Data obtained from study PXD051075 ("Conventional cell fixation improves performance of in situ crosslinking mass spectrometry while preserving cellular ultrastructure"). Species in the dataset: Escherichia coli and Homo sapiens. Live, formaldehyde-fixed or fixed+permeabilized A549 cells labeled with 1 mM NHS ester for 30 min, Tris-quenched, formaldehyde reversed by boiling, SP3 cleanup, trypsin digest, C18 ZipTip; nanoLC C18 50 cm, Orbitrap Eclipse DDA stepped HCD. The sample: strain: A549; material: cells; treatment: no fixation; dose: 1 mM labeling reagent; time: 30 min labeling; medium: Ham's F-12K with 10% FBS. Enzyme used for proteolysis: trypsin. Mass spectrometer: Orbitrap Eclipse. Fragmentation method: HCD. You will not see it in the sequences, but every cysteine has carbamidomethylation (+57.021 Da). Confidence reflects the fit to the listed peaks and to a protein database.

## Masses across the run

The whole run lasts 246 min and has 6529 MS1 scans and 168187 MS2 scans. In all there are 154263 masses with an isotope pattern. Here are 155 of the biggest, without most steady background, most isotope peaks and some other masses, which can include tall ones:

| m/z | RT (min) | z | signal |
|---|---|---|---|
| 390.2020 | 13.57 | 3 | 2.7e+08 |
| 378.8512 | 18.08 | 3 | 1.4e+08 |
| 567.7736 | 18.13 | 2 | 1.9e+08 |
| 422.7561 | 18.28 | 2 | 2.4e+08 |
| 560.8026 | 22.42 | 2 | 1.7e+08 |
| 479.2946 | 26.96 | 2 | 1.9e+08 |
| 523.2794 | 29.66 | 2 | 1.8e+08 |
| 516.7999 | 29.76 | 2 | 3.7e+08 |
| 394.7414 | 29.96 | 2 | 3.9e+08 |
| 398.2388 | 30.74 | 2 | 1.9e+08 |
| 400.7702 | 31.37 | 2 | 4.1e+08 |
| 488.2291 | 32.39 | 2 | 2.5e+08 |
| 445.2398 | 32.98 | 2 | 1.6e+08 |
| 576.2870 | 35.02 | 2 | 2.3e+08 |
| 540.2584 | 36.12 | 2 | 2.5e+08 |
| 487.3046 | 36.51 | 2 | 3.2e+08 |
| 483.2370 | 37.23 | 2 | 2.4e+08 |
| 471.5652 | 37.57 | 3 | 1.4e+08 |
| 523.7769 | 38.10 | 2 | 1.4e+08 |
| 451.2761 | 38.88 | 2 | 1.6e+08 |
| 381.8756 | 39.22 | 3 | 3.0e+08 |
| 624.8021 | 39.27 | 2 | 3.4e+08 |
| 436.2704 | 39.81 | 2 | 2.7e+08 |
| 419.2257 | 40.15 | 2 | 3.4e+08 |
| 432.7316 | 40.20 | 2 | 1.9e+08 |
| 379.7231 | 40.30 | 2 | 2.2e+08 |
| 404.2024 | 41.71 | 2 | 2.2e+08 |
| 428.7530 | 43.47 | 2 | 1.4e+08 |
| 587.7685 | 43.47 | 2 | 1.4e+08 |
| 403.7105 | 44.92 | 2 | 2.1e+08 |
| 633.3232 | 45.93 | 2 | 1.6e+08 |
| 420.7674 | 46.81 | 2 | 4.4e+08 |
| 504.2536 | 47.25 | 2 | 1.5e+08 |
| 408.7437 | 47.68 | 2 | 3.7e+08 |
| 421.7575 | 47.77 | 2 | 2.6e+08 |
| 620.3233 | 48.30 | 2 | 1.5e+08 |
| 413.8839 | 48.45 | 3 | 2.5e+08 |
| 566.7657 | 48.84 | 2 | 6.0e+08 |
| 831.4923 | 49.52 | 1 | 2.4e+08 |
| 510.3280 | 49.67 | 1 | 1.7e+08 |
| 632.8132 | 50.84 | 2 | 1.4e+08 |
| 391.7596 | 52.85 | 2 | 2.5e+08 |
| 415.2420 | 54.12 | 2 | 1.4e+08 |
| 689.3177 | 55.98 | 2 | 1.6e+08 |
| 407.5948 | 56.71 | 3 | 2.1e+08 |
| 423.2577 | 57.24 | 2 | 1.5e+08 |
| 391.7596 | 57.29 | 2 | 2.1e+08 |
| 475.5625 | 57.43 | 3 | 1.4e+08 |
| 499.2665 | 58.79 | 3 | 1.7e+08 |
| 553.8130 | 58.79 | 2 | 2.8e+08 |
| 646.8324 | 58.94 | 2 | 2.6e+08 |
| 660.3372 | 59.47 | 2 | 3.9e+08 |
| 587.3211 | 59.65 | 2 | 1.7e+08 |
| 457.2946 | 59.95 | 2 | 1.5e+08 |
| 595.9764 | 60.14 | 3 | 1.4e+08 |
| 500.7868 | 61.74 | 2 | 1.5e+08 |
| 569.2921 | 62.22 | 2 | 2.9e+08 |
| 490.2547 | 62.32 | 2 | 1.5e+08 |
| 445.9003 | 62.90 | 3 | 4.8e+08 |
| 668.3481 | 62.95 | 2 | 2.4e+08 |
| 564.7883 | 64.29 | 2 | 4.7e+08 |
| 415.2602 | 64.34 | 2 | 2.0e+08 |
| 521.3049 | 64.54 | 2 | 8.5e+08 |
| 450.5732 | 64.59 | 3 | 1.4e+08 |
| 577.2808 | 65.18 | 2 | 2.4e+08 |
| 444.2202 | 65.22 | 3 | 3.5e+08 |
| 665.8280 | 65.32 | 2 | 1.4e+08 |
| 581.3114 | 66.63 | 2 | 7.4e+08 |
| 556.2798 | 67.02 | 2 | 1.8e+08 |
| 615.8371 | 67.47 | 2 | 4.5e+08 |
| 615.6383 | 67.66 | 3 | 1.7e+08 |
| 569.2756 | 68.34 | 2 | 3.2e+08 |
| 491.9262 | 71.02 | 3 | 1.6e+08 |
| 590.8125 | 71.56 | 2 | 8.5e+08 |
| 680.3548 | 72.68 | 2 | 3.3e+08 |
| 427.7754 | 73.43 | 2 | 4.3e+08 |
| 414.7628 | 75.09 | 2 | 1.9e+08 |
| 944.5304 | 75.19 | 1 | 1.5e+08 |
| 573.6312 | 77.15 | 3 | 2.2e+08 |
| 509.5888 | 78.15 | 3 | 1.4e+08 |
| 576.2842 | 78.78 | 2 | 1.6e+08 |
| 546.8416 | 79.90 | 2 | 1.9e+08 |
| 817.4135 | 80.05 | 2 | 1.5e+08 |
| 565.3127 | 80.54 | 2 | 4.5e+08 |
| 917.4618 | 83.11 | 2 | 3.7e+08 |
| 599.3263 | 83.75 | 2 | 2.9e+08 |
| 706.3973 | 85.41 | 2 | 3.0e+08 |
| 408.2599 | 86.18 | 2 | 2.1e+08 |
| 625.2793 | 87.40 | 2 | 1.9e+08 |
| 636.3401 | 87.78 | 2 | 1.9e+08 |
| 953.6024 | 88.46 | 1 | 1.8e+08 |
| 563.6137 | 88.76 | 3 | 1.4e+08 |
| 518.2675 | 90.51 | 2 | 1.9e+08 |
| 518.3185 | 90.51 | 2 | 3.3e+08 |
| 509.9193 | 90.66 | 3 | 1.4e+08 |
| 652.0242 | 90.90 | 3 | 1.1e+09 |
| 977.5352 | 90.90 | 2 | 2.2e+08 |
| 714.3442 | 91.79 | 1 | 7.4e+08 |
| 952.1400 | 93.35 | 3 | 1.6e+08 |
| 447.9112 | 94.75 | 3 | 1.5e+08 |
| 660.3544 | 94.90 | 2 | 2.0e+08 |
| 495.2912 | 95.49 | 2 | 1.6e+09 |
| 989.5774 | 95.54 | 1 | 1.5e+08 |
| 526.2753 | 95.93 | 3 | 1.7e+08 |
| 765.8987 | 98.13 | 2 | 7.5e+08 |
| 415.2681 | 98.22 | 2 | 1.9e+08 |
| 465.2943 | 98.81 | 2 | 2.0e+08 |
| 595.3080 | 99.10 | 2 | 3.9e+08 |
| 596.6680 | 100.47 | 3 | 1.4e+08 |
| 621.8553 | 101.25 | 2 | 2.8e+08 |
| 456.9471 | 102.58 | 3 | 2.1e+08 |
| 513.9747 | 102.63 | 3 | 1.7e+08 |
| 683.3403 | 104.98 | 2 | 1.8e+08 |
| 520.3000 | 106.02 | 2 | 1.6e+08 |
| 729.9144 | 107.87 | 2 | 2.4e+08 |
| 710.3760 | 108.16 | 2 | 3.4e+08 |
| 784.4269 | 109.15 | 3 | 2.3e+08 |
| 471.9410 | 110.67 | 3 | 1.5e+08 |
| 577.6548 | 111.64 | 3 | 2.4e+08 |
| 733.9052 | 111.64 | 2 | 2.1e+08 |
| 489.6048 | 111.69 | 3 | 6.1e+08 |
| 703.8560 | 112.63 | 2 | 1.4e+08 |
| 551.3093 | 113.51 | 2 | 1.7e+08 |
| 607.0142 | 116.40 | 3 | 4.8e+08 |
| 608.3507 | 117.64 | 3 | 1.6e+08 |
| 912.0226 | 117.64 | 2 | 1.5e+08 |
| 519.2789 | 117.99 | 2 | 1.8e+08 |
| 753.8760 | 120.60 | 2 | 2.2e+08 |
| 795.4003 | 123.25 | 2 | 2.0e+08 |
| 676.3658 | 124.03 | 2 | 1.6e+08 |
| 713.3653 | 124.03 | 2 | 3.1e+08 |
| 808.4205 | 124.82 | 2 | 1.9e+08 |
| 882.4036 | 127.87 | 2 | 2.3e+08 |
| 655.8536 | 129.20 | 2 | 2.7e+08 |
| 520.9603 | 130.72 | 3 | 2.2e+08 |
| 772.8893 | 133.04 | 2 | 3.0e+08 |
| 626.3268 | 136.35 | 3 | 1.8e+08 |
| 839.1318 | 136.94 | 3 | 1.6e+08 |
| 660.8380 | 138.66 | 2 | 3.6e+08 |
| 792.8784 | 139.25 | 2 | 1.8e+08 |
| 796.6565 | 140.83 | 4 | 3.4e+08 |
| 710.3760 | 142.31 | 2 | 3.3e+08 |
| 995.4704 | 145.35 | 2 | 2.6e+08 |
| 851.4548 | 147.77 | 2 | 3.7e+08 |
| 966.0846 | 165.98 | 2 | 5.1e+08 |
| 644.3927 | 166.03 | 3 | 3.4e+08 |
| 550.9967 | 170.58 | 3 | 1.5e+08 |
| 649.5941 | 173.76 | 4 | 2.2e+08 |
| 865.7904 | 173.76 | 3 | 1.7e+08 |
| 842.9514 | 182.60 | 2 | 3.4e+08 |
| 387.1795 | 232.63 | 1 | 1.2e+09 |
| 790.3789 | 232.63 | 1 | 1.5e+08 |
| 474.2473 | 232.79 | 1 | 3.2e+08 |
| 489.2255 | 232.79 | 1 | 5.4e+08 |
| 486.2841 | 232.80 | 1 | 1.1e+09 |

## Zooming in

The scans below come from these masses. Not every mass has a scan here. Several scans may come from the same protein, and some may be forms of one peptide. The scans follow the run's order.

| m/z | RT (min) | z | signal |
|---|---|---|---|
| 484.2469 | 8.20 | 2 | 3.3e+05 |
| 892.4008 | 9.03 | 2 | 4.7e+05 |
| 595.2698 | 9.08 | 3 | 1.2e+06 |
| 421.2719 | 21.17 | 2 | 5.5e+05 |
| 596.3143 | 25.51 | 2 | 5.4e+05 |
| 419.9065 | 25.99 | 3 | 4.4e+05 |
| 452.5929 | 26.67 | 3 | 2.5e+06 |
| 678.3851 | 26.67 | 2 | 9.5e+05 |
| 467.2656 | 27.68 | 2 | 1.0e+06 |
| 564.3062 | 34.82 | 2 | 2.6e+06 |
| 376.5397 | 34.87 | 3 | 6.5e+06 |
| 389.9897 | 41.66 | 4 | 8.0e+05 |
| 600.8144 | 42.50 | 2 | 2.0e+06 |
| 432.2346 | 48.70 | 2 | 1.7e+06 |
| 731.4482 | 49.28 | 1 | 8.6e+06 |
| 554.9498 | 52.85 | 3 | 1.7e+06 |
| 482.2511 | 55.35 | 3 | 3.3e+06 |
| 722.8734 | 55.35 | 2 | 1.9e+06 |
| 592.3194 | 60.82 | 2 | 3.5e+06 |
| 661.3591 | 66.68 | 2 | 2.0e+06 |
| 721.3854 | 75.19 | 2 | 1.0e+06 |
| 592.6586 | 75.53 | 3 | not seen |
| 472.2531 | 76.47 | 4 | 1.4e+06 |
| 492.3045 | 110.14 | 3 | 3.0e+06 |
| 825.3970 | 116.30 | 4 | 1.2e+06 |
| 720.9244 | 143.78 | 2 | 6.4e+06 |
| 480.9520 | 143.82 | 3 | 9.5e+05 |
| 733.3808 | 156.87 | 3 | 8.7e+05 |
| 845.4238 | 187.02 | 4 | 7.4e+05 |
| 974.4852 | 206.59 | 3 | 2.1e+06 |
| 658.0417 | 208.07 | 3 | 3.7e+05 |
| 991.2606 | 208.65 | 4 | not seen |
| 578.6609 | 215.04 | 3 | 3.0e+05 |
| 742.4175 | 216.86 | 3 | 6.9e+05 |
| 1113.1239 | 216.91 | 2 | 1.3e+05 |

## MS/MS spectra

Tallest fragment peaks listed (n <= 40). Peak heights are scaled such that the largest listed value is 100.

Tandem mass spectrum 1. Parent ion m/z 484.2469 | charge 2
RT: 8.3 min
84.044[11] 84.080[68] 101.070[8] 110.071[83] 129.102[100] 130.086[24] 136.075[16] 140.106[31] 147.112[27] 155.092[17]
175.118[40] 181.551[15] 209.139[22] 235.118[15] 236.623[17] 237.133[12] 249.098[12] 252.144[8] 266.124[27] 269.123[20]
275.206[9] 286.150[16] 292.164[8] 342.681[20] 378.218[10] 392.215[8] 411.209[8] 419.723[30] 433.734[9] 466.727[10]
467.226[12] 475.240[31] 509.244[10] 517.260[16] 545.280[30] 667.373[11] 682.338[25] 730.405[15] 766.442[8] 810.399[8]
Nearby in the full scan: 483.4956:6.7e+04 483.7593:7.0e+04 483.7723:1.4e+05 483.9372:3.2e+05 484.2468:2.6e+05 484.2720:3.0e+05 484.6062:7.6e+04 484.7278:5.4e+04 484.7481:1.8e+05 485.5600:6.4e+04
Sequence: ERHPSWR (confidence 0.98)
From: Eukaryotic translation initiation factor 4B (EIF4B, P23588)
Labelled peaks:
immonium H	110.07
y_1	175.12
precursor-H2O++	475.24
y_4	545.28
y_6++	419.72
y_5	682.34
b_2-NH3	269.12
b_2	286.15
immonium E-H2O	84.04
y_6-NH3++	411.21

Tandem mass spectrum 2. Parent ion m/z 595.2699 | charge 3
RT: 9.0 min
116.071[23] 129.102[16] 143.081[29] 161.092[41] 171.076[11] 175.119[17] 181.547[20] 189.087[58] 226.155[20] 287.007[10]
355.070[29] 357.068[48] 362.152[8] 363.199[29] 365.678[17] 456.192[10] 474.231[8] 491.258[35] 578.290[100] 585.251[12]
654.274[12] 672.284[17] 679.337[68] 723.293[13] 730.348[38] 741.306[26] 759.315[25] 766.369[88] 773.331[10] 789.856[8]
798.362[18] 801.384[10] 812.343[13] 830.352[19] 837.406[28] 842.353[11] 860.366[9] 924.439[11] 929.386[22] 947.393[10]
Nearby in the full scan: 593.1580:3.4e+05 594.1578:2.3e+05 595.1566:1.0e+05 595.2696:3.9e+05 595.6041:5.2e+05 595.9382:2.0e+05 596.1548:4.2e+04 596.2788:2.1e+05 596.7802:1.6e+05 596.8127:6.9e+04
Sequence: STPKEDDSSASTSQSTR (confidence 0.99)
From: Eukaryotic translation initiation factor 4B (EIF4B, P23588)
Labelled peaks:
y_5	578.29
y_7	766.37
y_6	679.34
b_2	189.09
a_2	161.09
y_4	491.26
y_3	363.20
y_8	837.41
b_9-H2O	929.39
internal PK	226.16
y_15++	798.36
y_1	175.12
internal PKEDDS	672.28
internal PKEDD	585.25
b_8-H2O	842.35
y_9	924.44
b_2-H2O	171.08
b_9	947.39
b_7	773.33
b_8	860.37
y_4-NH3	474.23
y_15-NH3++	789.86

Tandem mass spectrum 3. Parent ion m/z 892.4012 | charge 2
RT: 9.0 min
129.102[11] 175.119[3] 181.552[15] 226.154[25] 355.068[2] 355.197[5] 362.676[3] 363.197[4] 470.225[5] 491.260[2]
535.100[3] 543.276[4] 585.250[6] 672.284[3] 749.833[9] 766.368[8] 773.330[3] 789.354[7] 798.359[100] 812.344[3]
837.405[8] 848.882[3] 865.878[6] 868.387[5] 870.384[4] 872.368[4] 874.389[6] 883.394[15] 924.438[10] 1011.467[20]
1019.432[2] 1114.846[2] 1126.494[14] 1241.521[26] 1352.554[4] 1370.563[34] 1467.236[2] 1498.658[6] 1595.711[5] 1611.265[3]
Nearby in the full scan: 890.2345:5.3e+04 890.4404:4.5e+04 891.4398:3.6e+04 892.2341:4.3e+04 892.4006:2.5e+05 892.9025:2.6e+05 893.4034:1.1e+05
The same neutral mass as scan 2, in a different charge state and at about the same time. Shared peaks include scan 2's b_7, y_1, y_3, y_4, y_7, y_8, y_9 and y_15++.
Sequence: STPKEDDSSASTSQSTR (confidence 0.99)
From: Eukaryotic translation initiation factor 4B (EIF4B, P23588)
Labelled peaks:
y_15++	798.36
y_13	1370.56
y_12	1241.52
internal PK	226.15
y_10	1011.47
precursor-H2O++	883.39
y_11	1126.49
y_9	924.44
y_14++	749.83
y_7	766.37
y_8	837.41
y_15-H2O++	789.35
y_14	1498.66
internal PKEDD	585.25
internal PKE	355.20
y_15	1595.71
internal PKED	470.23
y_3	363.20
y_13-H2O	1352.55
b_5	543.28
internal PKEDDS	672.28
y_16++	848.88
b_7	773.33
y_1	175.12
y_4	491.26

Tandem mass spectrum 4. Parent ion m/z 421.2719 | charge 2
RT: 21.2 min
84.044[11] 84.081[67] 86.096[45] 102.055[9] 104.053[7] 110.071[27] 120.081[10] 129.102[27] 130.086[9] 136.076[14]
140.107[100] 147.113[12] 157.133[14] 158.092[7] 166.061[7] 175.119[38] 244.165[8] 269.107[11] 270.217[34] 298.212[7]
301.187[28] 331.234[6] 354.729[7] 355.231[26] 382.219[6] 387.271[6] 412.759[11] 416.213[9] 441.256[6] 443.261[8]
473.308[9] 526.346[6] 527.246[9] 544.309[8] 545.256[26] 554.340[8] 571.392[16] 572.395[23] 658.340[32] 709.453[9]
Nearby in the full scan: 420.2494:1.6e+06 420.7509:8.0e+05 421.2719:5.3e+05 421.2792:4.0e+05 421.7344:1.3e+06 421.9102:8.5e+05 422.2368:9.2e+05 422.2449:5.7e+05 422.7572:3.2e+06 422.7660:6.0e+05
Sequence: RVANLLR (confidence 0.90)
From: Nuclear pore complex protein Nup98-Nup96 (NUP98, P52948)
Labelled peaks:
immonium L/I	86.10
y_1	175.12
precursor-NH3++	412.76
b_5	554.34
y_1-NH3	158.09
b_4	441.26
a_5	526.35

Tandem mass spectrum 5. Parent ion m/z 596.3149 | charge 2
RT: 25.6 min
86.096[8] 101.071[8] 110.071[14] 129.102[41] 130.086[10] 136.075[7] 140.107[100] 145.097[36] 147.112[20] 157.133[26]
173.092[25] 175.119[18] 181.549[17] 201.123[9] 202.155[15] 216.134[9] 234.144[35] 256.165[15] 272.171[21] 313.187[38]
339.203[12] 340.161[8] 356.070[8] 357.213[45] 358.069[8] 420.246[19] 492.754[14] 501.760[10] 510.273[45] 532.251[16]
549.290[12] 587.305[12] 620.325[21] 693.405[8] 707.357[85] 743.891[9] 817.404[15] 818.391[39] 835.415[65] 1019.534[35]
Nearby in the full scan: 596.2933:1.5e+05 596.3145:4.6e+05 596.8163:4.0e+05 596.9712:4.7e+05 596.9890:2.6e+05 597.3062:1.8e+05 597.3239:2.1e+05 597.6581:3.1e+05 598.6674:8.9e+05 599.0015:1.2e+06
Sequence: TAK(prop)QSAESVSK (confidence 0.90)
From: Mitochondrial import inner membrane translocase subunit TIM44 (TIMM44, O43615)
Labelled peaks:
y_7	707.36
y_8	835.42
b_3	357.21
y_9++	510.27
y_1-H2O	129.10
y_8-NH3	818.39
internal K(prop)Q	313.19
a_2	145.10
y_9	1019.53
y_2	234.14
b_2	173.09
y_6	620.33
y_1	147.11
y_4	420.25
internal AK(prop)	256.17
y_8-H2O	817.40
precursor-H2O++	587.31
y_5	549.29
b_3-H2O	339.20
y_1-NH3	130.09
y_9-NH3++	501.76
y_2-H2O	216.13
immonium Q	101.07

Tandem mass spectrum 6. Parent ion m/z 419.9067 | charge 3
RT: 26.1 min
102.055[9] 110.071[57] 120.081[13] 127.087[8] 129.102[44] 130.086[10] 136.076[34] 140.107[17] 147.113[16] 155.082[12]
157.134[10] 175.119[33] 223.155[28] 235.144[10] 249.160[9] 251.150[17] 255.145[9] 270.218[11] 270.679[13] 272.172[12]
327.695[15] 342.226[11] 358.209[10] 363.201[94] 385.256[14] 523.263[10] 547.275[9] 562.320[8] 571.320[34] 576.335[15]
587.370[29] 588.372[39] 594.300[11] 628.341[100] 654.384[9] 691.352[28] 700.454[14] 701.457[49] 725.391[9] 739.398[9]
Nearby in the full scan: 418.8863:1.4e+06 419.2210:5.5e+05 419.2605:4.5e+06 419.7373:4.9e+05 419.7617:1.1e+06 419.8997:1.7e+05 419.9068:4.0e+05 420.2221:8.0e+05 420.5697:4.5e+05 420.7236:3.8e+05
Sequence: K(prop)IKEGVEEAAK (confidence 0.25); or KIK(prop)EGVEEAAK (confidence 0.10)
These differ only in where the modification sits.
From: Mitochondrial import inner membrane translocase subunit TIM44 (TIMM44, O43615), if the peptide is right
Labelled peaks (first sequence):
y_6-H2O	628.34
y_1-H2O	129.10
y_1	147.11
a_2	270.22
y_1-NH3	130.09
a_1	157.13
y_5	547.28
immonium E	102.06

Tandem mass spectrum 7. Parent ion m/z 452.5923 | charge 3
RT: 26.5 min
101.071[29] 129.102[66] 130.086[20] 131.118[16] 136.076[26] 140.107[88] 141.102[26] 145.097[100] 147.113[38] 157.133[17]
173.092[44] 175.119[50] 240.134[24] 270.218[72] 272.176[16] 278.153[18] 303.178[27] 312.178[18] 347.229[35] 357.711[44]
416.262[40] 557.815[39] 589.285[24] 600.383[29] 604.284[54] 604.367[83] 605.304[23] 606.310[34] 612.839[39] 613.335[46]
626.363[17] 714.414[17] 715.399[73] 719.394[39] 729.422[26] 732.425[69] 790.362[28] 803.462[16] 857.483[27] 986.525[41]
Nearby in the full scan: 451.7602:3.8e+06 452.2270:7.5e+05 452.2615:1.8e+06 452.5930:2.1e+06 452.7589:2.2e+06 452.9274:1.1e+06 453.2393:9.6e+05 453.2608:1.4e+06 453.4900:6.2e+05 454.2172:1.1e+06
Sequence: LQKEQEK(prop)LQR (confidence 0.90)
From: Eukaryotic translation initiation factor 4B (EIF4B, P23588)
Labelled peaks:
y_1	175.12
y_9-NH3++	613.34
y_7	986.53
y_3	416.26
y_8++	557.82
y_9-H2O++	612.84
immonium Q	101.07
y_4	600.38
y_2	303.18
y_6	857.48
y_5	729.42

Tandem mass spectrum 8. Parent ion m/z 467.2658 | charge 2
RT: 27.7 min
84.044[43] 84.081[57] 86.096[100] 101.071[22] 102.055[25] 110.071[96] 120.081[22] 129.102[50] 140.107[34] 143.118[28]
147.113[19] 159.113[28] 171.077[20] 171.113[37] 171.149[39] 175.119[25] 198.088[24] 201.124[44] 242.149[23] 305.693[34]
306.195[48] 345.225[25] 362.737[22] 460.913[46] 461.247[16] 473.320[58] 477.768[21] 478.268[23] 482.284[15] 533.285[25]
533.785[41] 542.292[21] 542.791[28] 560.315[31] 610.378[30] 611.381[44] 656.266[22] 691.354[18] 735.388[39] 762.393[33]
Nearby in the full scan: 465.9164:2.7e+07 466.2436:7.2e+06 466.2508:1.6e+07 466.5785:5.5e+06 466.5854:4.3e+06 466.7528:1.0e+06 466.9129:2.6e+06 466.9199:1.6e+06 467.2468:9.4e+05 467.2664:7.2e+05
Sequence: VVSSSIVDK (confidence 0.50)
From: 26S proteasome regulatory subunit 10B (PSMC6, P62333), if the peptide is right
Labelled peaks:
immonium L/I	86.10
immonium K-NH3	84.08
y_1-H2O	129.10
a_2	171.15
y_7	735.39
y_1	147.11

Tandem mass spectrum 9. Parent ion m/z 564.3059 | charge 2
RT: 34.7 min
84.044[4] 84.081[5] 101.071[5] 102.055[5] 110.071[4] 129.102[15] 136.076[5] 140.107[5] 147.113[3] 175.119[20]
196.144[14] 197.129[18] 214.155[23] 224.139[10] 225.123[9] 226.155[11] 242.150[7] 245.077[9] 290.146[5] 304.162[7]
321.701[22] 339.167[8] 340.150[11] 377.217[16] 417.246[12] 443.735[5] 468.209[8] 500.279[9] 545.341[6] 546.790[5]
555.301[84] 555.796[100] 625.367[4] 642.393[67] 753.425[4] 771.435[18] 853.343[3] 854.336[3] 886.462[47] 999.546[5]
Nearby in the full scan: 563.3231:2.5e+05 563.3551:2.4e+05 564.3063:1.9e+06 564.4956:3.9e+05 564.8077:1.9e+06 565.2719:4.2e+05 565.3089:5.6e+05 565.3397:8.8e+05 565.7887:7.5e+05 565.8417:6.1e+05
Sequence: QLDEPKLER (confidence 0.99)
From: Eukaryotic translation initiation factor 4B (EIF4B, P23588)
Labelled peaks:
precursor-NH3++	555.80
precursor-H2O++	555.30
y_5	642.39
y_7	886.46
a_2	214.16
y_5++	321.70
y_1	175.12
y_6	771.44
y_6-H2O++	377.22
y_3	417.25
b_3-NH3	340.15
internal PK	226.16
b_2-H2O	224.14
y_8++	500.28
internal DE	245.08
b_2-NH3	225.12
b_4-H2O	468.21
b_3-H2O	339.17
y_2	304.16
b_2	242.15
y_4	545.34
y_7++	443.74
y_8	999.55
immonium E	102.06
a_1	101.07
immonium K-NH3	84.08
immonium E-H2O	84.04
y_5-NH3	625.37
y_6-H2O	753.43

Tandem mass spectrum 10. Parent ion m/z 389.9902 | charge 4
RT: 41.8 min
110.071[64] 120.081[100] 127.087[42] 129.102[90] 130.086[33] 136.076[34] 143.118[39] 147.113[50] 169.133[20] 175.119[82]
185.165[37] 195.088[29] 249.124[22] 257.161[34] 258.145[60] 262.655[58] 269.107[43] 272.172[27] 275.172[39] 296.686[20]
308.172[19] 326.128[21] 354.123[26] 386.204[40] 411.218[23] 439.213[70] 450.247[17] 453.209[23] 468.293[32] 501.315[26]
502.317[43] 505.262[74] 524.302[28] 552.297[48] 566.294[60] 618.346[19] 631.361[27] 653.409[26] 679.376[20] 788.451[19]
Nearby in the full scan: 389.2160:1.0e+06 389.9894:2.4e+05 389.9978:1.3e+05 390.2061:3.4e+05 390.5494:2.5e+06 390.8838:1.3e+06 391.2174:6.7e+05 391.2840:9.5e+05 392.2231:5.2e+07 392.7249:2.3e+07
Sequence: GPPQRPKLNLK(prop)PR (confidence 0.25); or GPPQRPK(prop)LNLKPR (confidence 0.15)
These differ only in where the modification sits.
From: Eukaryotic translation initiation factor 4B (EIF4B, P23588), if the peptide is right
Labelled peaks (first sequence):
y_1	175.12
a_2	127.09
y_11+++	468.29
y_2	272.17
y_10++	653.41
b_6-H2O++	308.17

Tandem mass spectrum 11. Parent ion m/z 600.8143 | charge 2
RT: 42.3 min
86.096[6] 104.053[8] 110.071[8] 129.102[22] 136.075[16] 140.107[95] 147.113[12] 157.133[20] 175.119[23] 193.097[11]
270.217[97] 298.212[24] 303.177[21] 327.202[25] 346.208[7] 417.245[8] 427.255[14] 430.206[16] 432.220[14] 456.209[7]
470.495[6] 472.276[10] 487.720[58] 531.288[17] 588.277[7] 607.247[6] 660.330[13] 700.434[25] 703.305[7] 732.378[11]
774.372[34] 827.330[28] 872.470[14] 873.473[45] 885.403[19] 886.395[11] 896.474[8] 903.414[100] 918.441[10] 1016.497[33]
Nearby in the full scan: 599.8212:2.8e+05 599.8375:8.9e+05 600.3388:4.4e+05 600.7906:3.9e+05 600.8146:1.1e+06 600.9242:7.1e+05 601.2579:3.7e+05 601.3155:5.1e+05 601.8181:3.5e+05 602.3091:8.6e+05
Sequence: K(prop)LENEVEQR (confidence 0.90)
From: Nucleoprotein TPR (TPR, P12270)
Labelled peaks:
y_7	903.41
a_2	270.22
y_6	774.37
y_8	1016.50
b_2	298.21
y_1	175.12
y_2	303.18
a_1	157.13
y_7-H2O	885.40
y_4	531.29
y_3	432.22
b_3	427.26
y_5	660.33
y_7-NH3	886.40
immonium L/I	86.10

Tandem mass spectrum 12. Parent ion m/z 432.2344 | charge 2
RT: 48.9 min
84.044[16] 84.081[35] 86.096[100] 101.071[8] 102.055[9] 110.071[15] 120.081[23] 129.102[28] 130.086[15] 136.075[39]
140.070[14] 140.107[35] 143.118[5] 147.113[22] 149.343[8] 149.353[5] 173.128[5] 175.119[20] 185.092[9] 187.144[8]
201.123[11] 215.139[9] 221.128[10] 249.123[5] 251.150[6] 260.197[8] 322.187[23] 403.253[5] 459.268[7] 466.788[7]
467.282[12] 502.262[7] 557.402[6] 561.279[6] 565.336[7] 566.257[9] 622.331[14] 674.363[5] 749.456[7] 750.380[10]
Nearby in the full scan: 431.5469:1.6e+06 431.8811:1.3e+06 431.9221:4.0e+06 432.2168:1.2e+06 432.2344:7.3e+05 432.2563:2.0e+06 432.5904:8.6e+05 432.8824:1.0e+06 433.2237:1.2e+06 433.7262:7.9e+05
Sequence: TFLPETR (confidence 0.95)
From: Protein ecdysoneless homolog (ECD, O95905)
Labelled peaks:
immonium L/I	86.10
immonium F	120.08
y_1	175.12
immonium E-H2O	84.04
a_2	221.13
immonium E	102.06
y_4	502.26
b_4	459.27
b_2	249.12

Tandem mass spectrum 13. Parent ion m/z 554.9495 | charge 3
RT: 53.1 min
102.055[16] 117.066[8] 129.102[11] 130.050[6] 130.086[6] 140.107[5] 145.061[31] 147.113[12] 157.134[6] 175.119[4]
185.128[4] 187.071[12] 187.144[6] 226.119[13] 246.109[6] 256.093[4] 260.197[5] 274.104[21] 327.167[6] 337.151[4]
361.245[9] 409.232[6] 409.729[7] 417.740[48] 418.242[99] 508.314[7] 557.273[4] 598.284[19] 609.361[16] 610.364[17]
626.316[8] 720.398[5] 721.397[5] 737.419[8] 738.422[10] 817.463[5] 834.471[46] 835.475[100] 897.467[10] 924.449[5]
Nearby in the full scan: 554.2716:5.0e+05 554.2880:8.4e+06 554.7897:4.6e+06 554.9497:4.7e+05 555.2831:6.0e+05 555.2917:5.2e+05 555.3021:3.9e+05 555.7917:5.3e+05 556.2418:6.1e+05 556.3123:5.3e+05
Sequence: KPEENPASK(prop)FSSASK (confidence 0.40)
From: Eukaryotic translation initiation factor 4B (EIF4B, P23588), if the peptide is right
Labelled peaks:
b_5	598.28
immonium E	102.06
y_1	147.11
y_1-H2O	129.10
y_8	897.47
y_6	626.32
y_1-NH3	130.09

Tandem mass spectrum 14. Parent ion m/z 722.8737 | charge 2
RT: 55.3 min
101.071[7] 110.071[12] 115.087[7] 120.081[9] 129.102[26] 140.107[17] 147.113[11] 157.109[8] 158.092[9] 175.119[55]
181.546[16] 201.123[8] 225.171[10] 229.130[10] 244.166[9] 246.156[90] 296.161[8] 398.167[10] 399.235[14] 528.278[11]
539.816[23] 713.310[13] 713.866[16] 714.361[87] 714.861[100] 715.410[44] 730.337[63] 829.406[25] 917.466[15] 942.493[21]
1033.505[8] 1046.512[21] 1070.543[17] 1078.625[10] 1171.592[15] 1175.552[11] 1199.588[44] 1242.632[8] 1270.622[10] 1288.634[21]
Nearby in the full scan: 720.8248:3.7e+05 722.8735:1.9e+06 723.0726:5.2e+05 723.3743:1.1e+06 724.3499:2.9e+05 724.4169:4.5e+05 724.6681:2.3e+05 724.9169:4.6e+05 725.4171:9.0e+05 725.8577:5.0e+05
Sequence: RLEESDVLQEAR (confidence 0.99)
From: Mitochondrial import inner membrane translocase subunit TIM44 (TIMM44, O43615)
Labelled peaks:
precursor-NH3++ isotope	714.86
y_2	246.16
precursor-NH3++	714.36
b_6	730.34
y_1	175.12
b_10	1199.59
y_6	715.41
b_7	829.41
b_8	942.49
y_11	1288.63
y_9	1046.51
b_9	1070.54
precursor-H2O++	713.87
a_10	1171.59
y_8	917.47
b_3	399.24
b_6-NH3	713.31
y_10	1175.55
b_4	528.28
b_11	1270.62
y_2-NH3	229.13
y_1-NH3	158.09
y_1-H2O	157.11
a_11	1242.63
immonium Q	101.07

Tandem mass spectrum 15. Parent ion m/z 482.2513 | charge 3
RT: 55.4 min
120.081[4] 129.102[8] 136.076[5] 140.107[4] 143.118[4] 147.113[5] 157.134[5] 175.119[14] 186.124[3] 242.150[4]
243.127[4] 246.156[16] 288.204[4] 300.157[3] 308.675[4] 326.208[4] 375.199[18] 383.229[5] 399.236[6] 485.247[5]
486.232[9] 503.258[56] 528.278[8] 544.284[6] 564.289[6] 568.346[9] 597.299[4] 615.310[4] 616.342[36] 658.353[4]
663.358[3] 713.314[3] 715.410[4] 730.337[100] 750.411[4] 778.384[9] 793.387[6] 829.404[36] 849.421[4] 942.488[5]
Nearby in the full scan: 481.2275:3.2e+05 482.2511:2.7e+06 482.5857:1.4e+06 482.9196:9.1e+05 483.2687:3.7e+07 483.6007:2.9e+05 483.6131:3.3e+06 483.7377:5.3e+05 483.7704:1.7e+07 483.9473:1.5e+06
The same neutral mass as scan 14, in a different charge state and at about the same time. Recurring here: scan 14's b_3, b_4, b_6, b_7, b_8, y_1, y_2 and y_6.
Sequence: RLEESDVLQEAR (confidence 0.99)
From: Mitochondrial import inner membrane translocase subunit TIM44 (TIMM44, O43615)
Labelled peaks:
b_6	730.34
y_4	503.26
y_5	616.34
b_7	829.40
y_3	375.20
y_2	246.16
y_1	175.12
y_4-NH3	486.23
b_4	528.28
b_3	399.24
y_4-H2O	485.25
b_8	942.49
b_5	615.31
y_6	715.41
y_4-H2O++	243.13
b_5-H2O	597.30
y_5++	308.68
internal LQ	242.15
b_6-NH3	713.31

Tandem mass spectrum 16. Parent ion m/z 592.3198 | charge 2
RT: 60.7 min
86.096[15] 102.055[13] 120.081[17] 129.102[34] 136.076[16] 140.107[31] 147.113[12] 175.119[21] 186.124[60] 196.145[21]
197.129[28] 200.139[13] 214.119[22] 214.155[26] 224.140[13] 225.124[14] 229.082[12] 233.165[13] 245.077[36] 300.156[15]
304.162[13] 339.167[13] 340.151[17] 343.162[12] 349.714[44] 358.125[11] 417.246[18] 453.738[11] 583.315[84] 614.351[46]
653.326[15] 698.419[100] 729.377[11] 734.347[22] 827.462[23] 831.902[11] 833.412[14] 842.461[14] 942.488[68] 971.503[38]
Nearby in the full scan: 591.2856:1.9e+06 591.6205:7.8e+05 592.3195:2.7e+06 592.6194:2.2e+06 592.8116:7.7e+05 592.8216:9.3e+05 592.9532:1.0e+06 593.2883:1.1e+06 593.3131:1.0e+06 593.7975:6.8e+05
Against scan 9, the neutral mass is about 56.03 Da heavier. Recurring here: that scan's y_1, y_2 and y_3. Shifted by that mass, divided by the ion's charge: that scan's y_5 to 698.42, y_5++ to 349.71, y_6 to 827.46, y_7 to 942.49.
Sequence: QLDEPK(prop)LER (confidence 0.90)
From: Eukaryotic translation initiation factor 4B (EIF4B, P23588)
Labelled peaks:
y_5	698.42
precursor-H2O++	583.32
y_7	942.49
y_5++	349.71
internal DE	245.08
a_2	214.16
y_6	827.46
y_1	175.12
y_3	417.25
b_3-NH3	340.15
immonium L/I	86.10
b_2-NH3	225.12
b_3-H2O	339.17
immonium E	102.06
y_2	304.16
b_2-H2O	224.14

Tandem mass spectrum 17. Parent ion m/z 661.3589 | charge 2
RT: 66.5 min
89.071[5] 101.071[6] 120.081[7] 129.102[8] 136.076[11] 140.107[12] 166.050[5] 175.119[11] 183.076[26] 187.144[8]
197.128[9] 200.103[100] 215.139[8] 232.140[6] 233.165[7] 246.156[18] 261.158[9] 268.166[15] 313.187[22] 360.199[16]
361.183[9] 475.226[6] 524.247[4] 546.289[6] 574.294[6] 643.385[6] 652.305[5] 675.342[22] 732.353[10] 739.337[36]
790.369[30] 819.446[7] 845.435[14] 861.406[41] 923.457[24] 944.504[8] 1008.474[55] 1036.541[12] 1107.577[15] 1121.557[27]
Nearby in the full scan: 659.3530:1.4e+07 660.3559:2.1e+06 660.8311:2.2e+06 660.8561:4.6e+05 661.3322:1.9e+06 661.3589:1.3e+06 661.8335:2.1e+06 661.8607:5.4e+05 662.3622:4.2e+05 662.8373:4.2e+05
Sequence: ITALK(prop)SQYEGR (confidence 0.90)
From: Nucleoprotein TPR (TPR, P12270)
Labelled peaks:
y_6	739.34
y_7	923.46
y_9	1107.58
b_3-H2O	268.17
y_8	1036.54
y_1	175.12
immonium Y	136.08
b_2-H2O	197.13
y_3	361.18
b_8-NH3	944.50
a_2	187.14
b_2	215.14
y_2	232.14
immonium Q	101.07
y_5	652.31
y_4	524.25

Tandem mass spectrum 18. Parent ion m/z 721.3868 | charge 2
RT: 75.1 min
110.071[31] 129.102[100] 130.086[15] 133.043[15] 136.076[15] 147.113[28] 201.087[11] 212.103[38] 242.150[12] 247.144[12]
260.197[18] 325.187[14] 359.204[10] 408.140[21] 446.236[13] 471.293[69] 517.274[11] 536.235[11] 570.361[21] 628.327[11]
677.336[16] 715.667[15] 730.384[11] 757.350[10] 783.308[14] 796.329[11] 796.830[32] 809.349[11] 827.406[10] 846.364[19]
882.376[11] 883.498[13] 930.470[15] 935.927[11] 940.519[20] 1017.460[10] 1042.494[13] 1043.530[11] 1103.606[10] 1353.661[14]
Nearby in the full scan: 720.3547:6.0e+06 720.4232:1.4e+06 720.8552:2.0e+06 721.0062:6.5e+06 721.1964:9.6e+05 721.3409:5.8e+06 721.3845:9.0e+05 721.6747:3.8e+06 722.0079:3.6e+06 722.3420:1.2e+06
Sequence: VDLAEK(prop)NVASPSR (confidence 0.40)
From: Dynamin-like GTPase OPA1, mitochondrial (OPA1, O60313), if the peptide is right
Labelled peaks:
y_4	446.24
y_5	517.27
y_7	730.38
y_3	359.20

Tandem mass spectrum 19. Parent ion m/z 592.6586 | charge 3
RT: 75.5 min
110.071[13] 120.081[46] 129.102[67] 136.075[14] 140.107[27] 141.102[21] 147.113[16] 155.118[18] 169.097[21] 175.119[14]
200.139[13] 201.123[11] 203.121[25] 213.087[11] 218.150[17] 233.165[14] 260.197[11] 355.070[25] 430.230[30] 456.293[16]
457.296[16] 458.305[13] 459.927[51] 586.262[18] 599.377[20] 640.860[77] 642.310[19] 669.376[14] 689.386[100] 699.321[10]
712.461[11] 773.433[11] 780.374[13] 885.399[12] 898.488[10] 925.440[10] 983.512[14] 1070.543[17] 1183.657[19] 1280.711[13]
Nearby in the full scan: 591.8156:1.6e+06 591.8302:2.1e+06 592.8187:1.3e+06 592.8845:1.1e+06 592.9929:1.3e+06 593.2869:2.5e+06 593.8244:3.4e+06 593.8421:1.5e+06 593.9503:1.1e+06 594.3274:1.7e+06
Sequence: VMPAPPPKENAWVK(prop)R (confidence 0.35)
From: Eukaryotic translation initiation factor 4B (EIF4B, P23588), if the peptide is right
Labelled peaks:
y_11++	689.39
y_10++	640.86
a_2	203.12
y_9	1183.66
y_1	175.12
y_10	1280.71
y_3	458.31
y_13++	773.43

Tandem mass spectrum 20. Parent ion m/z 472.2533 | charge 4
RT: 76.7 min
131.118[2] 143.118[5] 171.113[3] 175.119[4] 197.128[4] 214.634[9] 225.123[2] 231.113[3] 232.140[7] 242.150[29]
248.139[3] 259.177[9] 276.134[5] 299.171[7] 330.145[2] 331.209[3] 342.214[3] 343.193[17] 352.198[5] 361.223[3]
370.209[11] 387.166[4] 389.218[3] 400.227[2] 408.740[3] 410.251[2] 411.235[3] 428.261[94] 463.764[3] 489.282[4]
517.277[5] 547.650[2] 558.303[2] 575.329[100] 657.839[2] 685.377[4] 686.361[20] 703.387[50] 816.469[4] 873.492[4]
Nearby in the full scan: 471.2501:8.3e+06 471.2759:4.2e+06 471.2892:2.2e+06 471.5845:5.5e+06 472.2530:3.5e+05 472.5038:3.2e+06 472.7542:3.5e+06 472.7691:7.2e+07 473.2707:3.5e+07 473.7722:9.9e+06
Sequence: unidentified

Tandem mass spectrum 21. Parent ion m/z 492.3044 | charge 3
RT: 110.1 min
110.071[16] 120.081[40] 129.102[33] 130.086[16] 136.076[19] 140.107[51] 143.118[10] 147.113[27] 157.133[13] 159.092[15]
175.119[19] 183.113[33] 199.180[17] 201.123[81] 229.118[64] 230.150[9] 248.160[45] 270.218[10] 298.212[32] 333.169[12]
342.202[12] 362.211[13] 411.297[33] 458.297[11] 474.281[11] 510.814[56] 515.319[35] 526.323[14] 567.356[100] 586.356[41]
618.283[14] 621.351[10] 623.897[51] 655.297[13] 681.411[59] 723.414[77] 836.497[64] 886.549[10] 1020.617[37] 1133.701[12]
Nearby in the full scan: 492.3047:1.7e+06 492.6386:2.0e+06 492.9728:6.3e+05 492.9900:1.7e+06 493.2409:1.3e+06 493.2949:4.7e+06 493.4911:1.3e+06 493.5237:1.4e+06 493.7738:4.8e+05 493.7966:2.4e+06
Sequence: LDILK(prop)IHAGPITK (confidence 0.90)
From: 26S proteasome regulatory subunit 10B (PSMC6, P62333)
Labelled peaks:
y_10++	567.36
a_2	201.12
y_7	723.41
b_2	229.12
y_8	836.50
y_12++	681.41
y_9++	510.81
y_11++	623.90
y_2	248.16
y_6	586.36
y_9	1020.62
y_5	515.32
internal ILK(prop)	411.30
y_1-H2O	129.10
internal LK(prop)	298.21
y_1	147.11
y_1-NH3	130.09
immonium H	110.07
internal DILK(prop)	526.32
y_7++	362.21
b_3	342.20
y_10	1133.70
y_4	458.30
internal LK(prop)-CO	270.22
y_2-H2O	230.15

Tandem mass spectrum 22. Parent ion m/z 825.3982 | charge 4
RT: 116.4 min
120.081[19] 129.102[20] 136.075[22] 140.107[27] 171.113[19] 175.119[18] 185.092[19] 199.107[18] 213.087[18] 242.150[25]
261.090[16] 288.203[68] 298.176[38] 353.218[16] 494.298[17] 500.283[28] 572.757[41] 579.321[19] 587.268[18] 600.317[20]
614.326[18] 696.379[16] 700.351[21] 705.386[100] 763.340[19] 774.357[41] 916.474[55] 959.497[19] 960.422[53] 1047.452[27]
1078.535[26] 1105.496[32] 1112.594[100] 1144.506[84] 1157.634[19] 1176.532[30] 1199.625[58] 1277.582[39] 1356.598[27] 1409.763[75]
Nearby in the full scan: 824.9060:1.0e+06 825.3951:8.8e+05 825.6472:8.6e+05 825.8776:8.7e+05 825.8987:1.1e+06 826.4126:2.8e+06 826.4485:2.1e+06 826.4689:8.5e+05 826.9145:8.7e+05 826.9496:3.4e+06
Sequence: TPSSDVLVFDYTKHPAK(prop)PDPSGECNPDLR (confidence 0.20); or TPSSDVLVFDYTK(prop)HPAKPDPSGECNPDLR (confidence 0.15)
These differ only in where the modification sits.
From: Histone-binding protein RBBP7 (RBBP7, Q16576), if the peptide is right
Labelled peaks (first sequence):
y_10	1144.51
y_2	288.20
y_8	960.42
y_10++	572.76
y_6	774.36
y_4	500.28
y_9	1047.45
y_12	1356.60
immonium Y	136.08
b_7	700.35
immonium F	120.08
a_2	171.11
y_1	175.12
b_6	587.27
b_2	199.11
y_5	614.33
internal PAK(prop)	353.22

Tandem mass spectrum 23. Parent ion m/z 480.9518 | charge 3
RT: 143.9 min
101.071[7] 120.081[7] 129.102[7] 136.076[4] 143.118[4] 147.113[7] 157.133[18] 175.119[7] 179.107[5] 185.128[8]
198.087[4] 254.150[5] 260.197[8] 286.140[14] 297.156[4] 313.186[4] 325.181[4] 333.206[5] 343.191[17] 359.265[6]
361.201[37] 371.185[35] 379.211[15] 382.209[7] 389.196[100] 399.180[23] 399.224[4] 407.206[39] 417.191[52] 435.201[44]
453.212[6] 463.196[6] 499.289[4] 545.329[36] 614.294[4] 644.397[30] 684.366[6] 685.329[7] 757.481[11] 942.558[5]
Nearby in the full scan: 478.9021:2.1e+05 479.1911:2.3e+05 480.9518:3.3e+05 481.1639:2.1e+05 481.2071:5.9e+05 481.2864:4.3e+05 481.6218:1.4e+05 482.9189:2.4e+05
Sequence: ALQSVGQIVGEVLK (confidence 0.99)
From: 26S proteasome regulatory subunit 10B (PSMC6, P62333)
Labelled peaks:
y_5	545.33
y_6	644.40
a_2	157.13
internal VGE	286.14
y_7	757.48
y_2	260.20
b_2	185.13
b_4-H2O	382.21
immonium Q	101.07
y_1-H2O	129.10
y_1	147.11
y_3	359.27
b_7	684.37
y_9	942.56
b_5	499.29
internal IVGE	399.22
b_3	313.19

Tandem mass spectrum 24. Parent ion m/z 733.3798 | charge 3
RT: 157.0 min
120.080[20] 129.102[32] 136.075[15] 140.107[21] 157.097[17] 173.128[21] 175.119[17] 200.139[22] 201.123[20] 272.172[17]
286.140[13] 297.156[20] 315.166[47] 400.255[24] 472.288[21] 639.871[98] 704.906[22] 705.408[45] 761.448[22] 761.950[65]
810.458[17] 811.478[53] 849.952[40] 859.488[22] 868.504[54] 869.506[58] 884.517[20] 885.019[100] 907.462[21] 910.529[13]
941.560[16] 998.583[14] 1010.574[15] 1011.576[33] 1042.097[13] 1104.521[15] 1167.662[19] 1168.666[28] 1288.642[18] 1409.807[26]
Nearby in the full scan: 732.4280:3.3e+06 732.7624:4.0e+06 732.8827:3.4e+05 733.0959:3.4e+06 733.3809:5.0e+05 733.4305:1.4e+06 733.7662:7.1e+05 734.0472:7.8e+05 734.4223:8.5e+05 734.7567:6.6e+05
Sequence: GVEVDPSLIK(prop)DTWHQVYR (confidence 0.40)
From: Dynamin-like GTPase OPA1, mitochondrial (OPA1, O60313), if the peptide is right
Labelled peaks:
y_13++	849.95
a_2	129.10
y_14++	907.46
y_9	1288.64
b_2	157.10
y_1	175.12
y_8	1104.52
immonium Y	136.08
b_3	286.14

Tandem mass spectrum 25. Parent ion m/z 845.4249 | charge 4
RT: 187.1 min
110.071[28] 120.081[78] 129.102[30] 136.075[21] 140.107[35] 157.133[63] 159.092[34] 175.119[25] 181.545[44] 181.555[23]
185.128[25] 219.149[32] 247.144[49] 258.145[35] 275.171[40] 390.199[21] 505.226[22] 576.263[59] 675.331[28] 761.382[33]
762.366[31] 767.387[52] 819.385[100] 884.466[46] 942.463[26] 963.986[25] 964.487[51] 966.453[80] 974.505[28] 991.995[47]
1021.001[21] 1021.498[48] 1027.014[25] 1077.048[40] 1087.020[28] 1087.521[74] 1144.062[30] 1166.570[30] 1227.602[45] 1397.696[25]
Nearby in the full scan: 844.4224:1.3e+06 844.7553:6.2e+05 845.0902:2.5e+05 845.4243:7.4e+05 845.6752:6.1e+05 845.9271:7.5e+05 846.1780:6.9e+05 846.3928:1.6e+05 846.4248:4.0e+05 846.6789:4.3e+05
Sequence: AIFTGHSAVVEDVAWHLLHESLFGSVADDQK (confidence 0.99)
From: Histone-binding protein RBBP7 (RBBP7, Q16576)
Labelled peaks:
y_8	819.39
y_9	966.45
immonium F	120.08
a_2	157.13
y_5	576.26
b_21+++	767.39
b_9	884.47
b_12	1227.60
y_2	275.17
y_2-NH3	258.15
immonium W	159.09
y_7	762.37
y_1-H2O	129.10
y_11	1166.57
y_6	675.33
immonium H	110.07
b_2	185.13
y_18++	1027.01
b_14	1397.70
y_4	505.23
y_3	390.20

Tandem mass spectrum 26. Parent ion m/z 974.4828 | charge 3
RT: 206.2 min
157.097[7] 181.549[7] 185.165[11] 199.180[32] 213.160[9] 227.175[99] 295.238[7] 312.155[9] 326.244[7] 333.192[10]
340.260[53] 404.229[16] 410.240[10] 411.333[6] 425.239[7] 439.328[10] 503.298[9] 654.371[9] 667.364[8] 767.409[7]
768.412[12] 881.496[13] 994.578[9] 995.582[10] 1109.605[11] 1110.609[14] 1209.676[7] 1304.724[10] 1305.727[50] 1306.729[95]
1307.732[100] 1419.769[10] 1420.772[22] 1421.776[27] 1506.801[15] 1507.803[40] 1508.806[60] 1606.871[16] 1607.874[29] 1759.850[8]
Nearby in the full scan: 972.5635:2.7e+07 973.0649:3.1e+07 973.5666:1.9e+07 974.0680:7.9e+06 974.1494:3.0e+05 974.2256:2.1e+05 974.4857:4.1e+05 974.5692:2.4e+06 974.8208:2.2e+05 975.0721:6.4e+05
Sequence: SPPYTAFLGNLPYDVTEESIKEFFR selected as M+1 (confidence 0.35); or SPPYTAFLGN(deam)LPYDVTEESIKEFFR (confidence 0.10)
The extra dalton could be deamidation or an isotope peak.
From: Eukaryotic translation initiation factor 4B (EIF4B, P23588), if the peptide is right
Labelled peaks (first sequence):
y_14	1759.85
a_2	157.10

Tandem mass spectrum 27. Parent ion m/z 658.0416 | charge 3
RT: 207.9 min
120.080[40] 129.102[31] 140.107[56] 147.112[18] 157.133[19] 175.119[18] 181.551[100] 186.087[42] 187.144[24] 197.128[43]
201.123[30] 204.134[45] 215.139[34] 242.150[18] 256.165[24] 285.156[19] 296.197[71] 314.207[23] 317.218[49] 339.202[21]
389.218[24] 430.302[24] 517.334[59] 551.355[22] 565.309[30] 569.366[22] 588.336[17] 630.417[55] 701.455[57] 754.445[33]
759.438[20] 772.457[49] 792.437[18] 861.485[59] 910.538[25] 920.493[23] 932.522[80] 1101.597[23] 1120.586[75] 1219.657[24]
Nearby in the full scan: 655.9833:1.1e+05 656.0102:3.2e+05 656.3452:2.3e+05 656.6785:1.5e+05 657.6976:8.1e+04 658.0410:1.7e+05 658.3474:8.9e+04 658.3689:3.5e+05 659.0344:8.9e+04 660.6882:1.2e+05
Sequence: K(prop)GFLSGLLDNVK(prop)QELAK (confidence 0.40)
From: Mitochondrial import inner membrane translocase subunit TIM44 (TIMM44, O43615), if the peptide is right
Labelled peaks:
y_6	772.46
immonium F	120.08
y_6-H2O	754.45
y_1-H2O	129.10
y_2-NH3	201.12
b_3	389.22
b_10	1101.60
y_3-NH3	314.21
b_7	759.44
a_1	157.13
b_2	242.15
y_1	147.11
y_5	588.34

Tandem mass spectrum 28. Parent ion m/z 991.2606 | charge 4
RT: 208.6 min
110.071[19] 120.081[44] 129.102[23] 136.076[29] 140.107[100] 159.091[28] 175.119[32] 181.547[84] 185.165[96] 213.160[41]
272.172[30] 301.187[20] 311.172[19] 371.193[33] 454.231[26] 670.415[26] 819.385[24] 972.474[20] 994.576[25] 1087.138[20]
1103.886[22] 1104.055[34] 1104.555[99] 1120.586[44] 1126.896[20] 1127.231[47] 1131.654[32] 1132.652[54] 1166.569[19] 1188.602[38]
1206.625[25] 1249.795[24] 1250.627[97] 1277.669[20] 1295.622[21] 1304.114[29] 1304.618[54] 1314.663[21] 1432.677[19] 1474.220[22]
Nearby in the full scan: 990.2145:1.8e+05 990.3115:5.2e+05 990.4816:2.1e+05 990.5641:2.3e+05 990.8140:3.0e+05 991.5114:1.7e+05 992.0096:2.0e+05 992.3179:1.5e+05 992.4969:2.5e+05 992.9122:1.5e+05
Sequence: IVDAK(prop)AIFTGHSAVVEDVAWHLLHESLFGSVADDQK selected as M+1 (confidence 0.40)
From: Histone-binding protein RBBP7 (RBBP7, Q16576), if the peptide is right
Labelled peaks:
a_2	185.17
y_31+++ isotope	1127.23
immonium F	120.08
b_2	213.16
internal DAK(prop)	371.19
immonium W	159.09
y_8	819.39
y_1-H2O	129.10
y_12	1295.62
y_31+++	1126.90
y_11	1166.57
y_13	1432.68
immonium H	110.07

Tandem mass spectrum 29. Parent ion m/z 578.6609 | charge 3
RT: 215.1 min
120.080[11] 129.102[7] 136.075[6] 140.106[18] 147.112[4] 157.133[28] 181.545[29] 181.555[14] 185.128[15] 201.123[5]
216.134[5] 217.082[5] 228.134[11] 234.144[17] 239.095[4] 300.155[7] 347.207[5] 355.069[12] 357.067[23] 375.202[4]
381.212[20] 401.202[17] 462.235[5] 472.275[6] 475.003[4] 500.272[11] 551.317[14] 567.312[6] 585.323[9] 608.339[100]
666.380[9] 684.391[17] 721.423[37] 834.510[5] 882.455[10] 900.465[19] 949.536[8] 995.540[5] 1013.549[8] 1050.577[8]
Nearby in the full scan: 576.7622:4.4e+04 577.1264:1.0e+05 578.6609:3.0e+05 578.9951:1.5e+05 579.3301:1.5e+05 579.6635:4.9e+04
Sequence: ALTDK(prop)VTDLLGGLFSK (confidence 0.90)
From: Mitochondrial import inner membrane translocase subunit TIM44 (TIMM44, O43615)
Labelled peaks:
y_6	608.34
y_7	721.42
a_2	157.13
y_3	381.21
b_8	900.47
b_6	684.39
y_2	234.14
b_4	401.20
b_2	185.13
y_5	551.32
immonium F	120.08
internal LGG	228.13
internal TDK(prop)V	500.27
b_8-H2O	882.46
b_6-H2O	666.38
b_5	585.32
y_10	1050.58
y_9	949.54
b_9	1013.55
y_1-H2O	129.10
internal DK(prop)	300.16
b_5-H2O	567.31
internal VT	201.12
b_9-H2O	995.54
y_8	834.51
internal TD	217.08
y_2-H2O	216.13
internal GGLF	375.20
y_1	147.11

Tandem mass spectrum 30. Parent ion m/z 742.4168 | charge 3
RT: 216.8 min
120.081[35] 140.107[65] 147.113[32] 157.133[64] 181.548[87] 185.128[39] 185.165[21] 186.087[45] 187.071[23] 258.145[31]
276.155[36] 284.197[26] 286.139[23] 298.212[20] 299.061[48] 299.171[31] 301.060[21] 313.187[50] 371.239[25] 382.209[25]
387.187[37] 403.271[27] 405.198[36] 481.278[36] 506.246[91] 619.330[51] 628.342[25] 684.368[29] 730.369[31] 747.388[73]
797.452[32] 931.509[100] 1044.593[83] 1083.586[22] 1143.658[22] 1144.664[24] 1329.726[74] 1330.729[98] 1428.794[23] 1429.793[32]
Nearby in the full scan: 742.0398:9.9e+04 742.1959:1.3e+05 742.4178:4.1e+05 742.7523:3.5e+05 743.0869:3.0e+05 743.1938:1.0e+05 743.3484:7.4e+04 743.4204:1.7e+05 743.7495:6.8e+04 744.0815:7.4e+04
Compared with scan 23, this peptide measures about 784.39 Da heavier. Recurring here: that scan's b_2, b_3, b_7 and y_1. Moved by the same mass: scan 23's y_2 to 1044.59 (y_8 here), y_3 to 1143.66 (y_9 here), y_5 to 1329.73 (y_11 here), y_6 to 1428.79 (y_12 here).
Sequence: ALQSVGQIVGEVLK(prop)QLTEEK (confidence 0.90)
From: 26S proteasome regulatory subunit 10B (PSMC6, P62333)
Labelled peaks:
y_7	931.51
y_11 isotope	1330.73
y_4	506.25
y_8	1044.59
y_11	1329.73
y_6	747.39
a_2	157.13
y_5	619.33
b_3	313.19
internal GQ	186.09
b_2	185.13
y_3-H2O	387.19
y_2	276.16
b_5-H2O	481.28
y_3	405.20
y_1	147.11
y_12 isotope	1429.79
b_8	797.45
internal GQI	299.17
y_2-H2O	258.15
b_7	684.37
b_4-H2O	382.21
y_10-NH3++	628.34
y_9 isotope	1144.66
internal VGE	286.14
internal GE	187.07
y_12	1428.79
y_9	1143.66
internal LK(prop)	298.21

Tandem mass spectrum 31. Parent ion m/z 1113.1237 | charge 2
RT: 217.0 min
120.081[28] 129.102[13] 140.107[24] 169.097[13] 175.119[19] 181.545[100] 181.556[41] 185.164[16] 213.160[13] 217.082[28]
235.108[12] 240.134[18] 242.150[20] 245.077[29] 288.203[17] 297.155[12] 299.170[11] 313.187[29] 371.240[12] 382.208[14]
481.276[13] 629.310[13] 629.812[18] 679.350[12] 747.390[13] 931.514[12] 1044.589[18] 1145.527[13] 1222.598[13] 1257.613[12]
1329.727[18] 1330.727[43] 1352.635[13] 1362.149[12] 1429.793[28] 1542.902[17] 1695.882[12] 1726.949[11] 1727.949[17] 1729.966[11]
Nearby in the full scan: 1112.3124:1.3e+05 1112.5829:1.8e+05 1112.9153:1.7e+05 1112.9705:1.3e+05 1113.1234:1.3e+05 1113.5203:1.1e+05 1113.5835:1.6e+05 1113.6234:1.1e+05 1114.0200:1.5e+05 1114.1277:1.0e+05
Sequence: ALQSVGQIVGEVLK(prop)QLTEEK (confidence 0.35)
From: 26S proteasome regulatory subunit 10B (PSMC6, P62333), if the peptide is right
Labelled peaks:
b_3	313.19
y_8	1044.59
y_11	1329.73
y_15 isotope	1727.95
b_4-H2O	382.21
y_1-H2O	129.10
b_5-H2O	481.28
y_6	747.39
y_7	931.51
y_15	1726.95

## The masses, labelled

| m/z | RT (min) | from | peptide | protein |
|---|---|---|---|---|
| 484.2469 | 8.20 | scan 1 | ERHPSWR | EIF4B |
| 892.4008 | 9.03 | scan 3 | STPKEDDSSASTSQSTR | EIF4B |
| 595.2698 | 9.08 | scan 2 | STPKEDDSSASTSQSTR | EIF4B |
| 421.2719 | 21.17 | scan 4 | RVANLLR | NUP98 |
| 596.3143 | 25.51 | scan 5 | TAK(prop)QSAESVSK | TIMM44 |
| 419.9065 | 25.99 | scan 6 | K(prop)IKEGVEEAAK (only a guess) | TIMM44, if the peptide is right |
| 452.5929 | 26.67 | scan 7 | LQKEQEK(prop)LQR | EIF4B |
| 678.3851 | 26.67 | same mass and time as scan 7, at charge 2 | LQKEQEK(prop)LQR | EIF4B |
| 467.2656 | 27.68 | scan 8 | VVSSSIVDK (uncertain) | PSMC6, if the peptide is right |
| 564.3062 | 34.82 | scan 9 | QLDEPKLER | EIF4B |
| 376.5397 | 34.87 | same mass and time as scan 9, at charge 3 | QLDEPKLER | EIF4B |
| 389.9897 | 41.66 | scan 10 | GPPQRPKLNLK(prop)PR (only a guess) | EIF4B, if the peptide is right |
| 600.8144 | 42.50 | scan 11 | K(prop)LENEVEQR | TPR |
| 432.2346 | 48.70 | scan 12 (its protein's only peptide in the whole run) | TFLPETR | ECD (rests on one peptide) |
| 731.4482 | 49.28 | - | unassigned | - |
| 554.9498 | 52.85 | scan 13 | KPEENPASK(prop)FSSASK (only a guess) | EIF4B, if the peptide is right |
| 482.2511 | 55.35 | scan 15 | RLEESDVLQEAR | TIMM44 |
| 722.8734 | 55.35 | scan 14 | RLEESDVLQEAR | TIMM44 |
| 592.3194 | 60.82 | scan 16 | QLDEPK(prop)LER | EIF4B |
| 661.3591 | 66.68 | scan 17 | ITALK(prop)SQYEGR | TPR |
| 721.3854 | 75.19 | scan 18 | VDLAEK(prop)NVASPSR (only a guess) | OPA1, if the peptide is right |
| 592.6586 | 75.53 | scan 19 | VMPAPPPKENAWVK(prop)R (only a guess) | EIF4B, if the peptide is right |
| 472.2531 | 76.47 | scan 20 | unassigned | - |
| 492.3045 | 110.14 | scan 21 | LDILK(prop)IHAGPITK | PSMC6 |
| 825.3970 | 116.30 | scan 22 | TPSSDVLVFDYTKHPAK(prop)PDPSGECNPDLR (only a guess) | RBBP7, if the peptide is right |
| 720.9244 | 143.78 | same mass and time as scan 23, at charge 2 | ALQSVGQIVGEVLK | PSMC6 |
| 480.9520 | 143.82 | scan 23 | ALQSVGQIVGEVLK | PSMC6 |
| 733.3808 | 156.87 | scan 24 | GVEVDPSLIK(prop)DTWHQVYR (only a guess) | OPA1, if the peptide is right |
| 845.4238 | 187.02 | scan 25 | AIFTGHSAVVEDVAWHLLHESLFGSVADDQK | RBBP7 |
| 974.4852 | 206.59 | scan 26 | SPPYTAFLGNLPYDVTEESIKEFFR selected as M+1 (only a guess) | EIF4B, if the peptide is right |
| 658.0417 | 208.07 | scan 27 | K(prop)GFLSGLLDNVK(prop)QELAK (only a guess) | TIMM44, if the peptide is right |
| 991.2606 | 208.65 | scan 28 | IVDAK(prop)AIFTGHSAVVEDVAWHLLHESLFGSVADDQK selected as M+1 (only a guess) | RBBP7, if the peptide is right |
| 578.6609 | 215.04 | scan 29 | ALTDK(prop)VTDLLGGLFSK | TIMM44 |
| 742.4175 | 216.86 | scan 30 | ALQSVGQIVGEVLK(prop)QLTEEK | PSMC6 |
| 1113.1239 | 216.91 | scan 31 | ALQSVGQIVGEVLK(prop)QLTEEK (only a guess) | PSMC6, if the peptide is right |

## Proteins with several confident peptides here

- Scans 1, 2, 3, 7, 9 and 16: 4 peptides of Eukaryotic translation initiation factor 4B (EIF4B, P23588). These scans cover residues 340-356, 380-398 and 402-408 of its 611 residues. Scans 10, 13, 19 and 26 may belong here too.
- Scans 5, 14, 15 and 29: 3 peptides of Mitochondrial import inner membrane translocase subunit TIM44 (TIMM44, O43615). These scans cover residues 90-101, 155-165 and 278-293 of its 452 residues. Scans 6 and 27 may belong here too.
- Scans 11 and 17: 2 peptides of Nucleoprotein TPR (TPR, P12270). These scans cover residues 854-862 and 1599-1609 of its 2363 residues.
- Scans 21, 23 and 30: 3 peptides of 26S proteasome regulatory subunit 10B (PSMC6, P62333). These scans cover residues 49-68 and 310-322 of its 389 residues. Scans 8 and 31 may belong here too.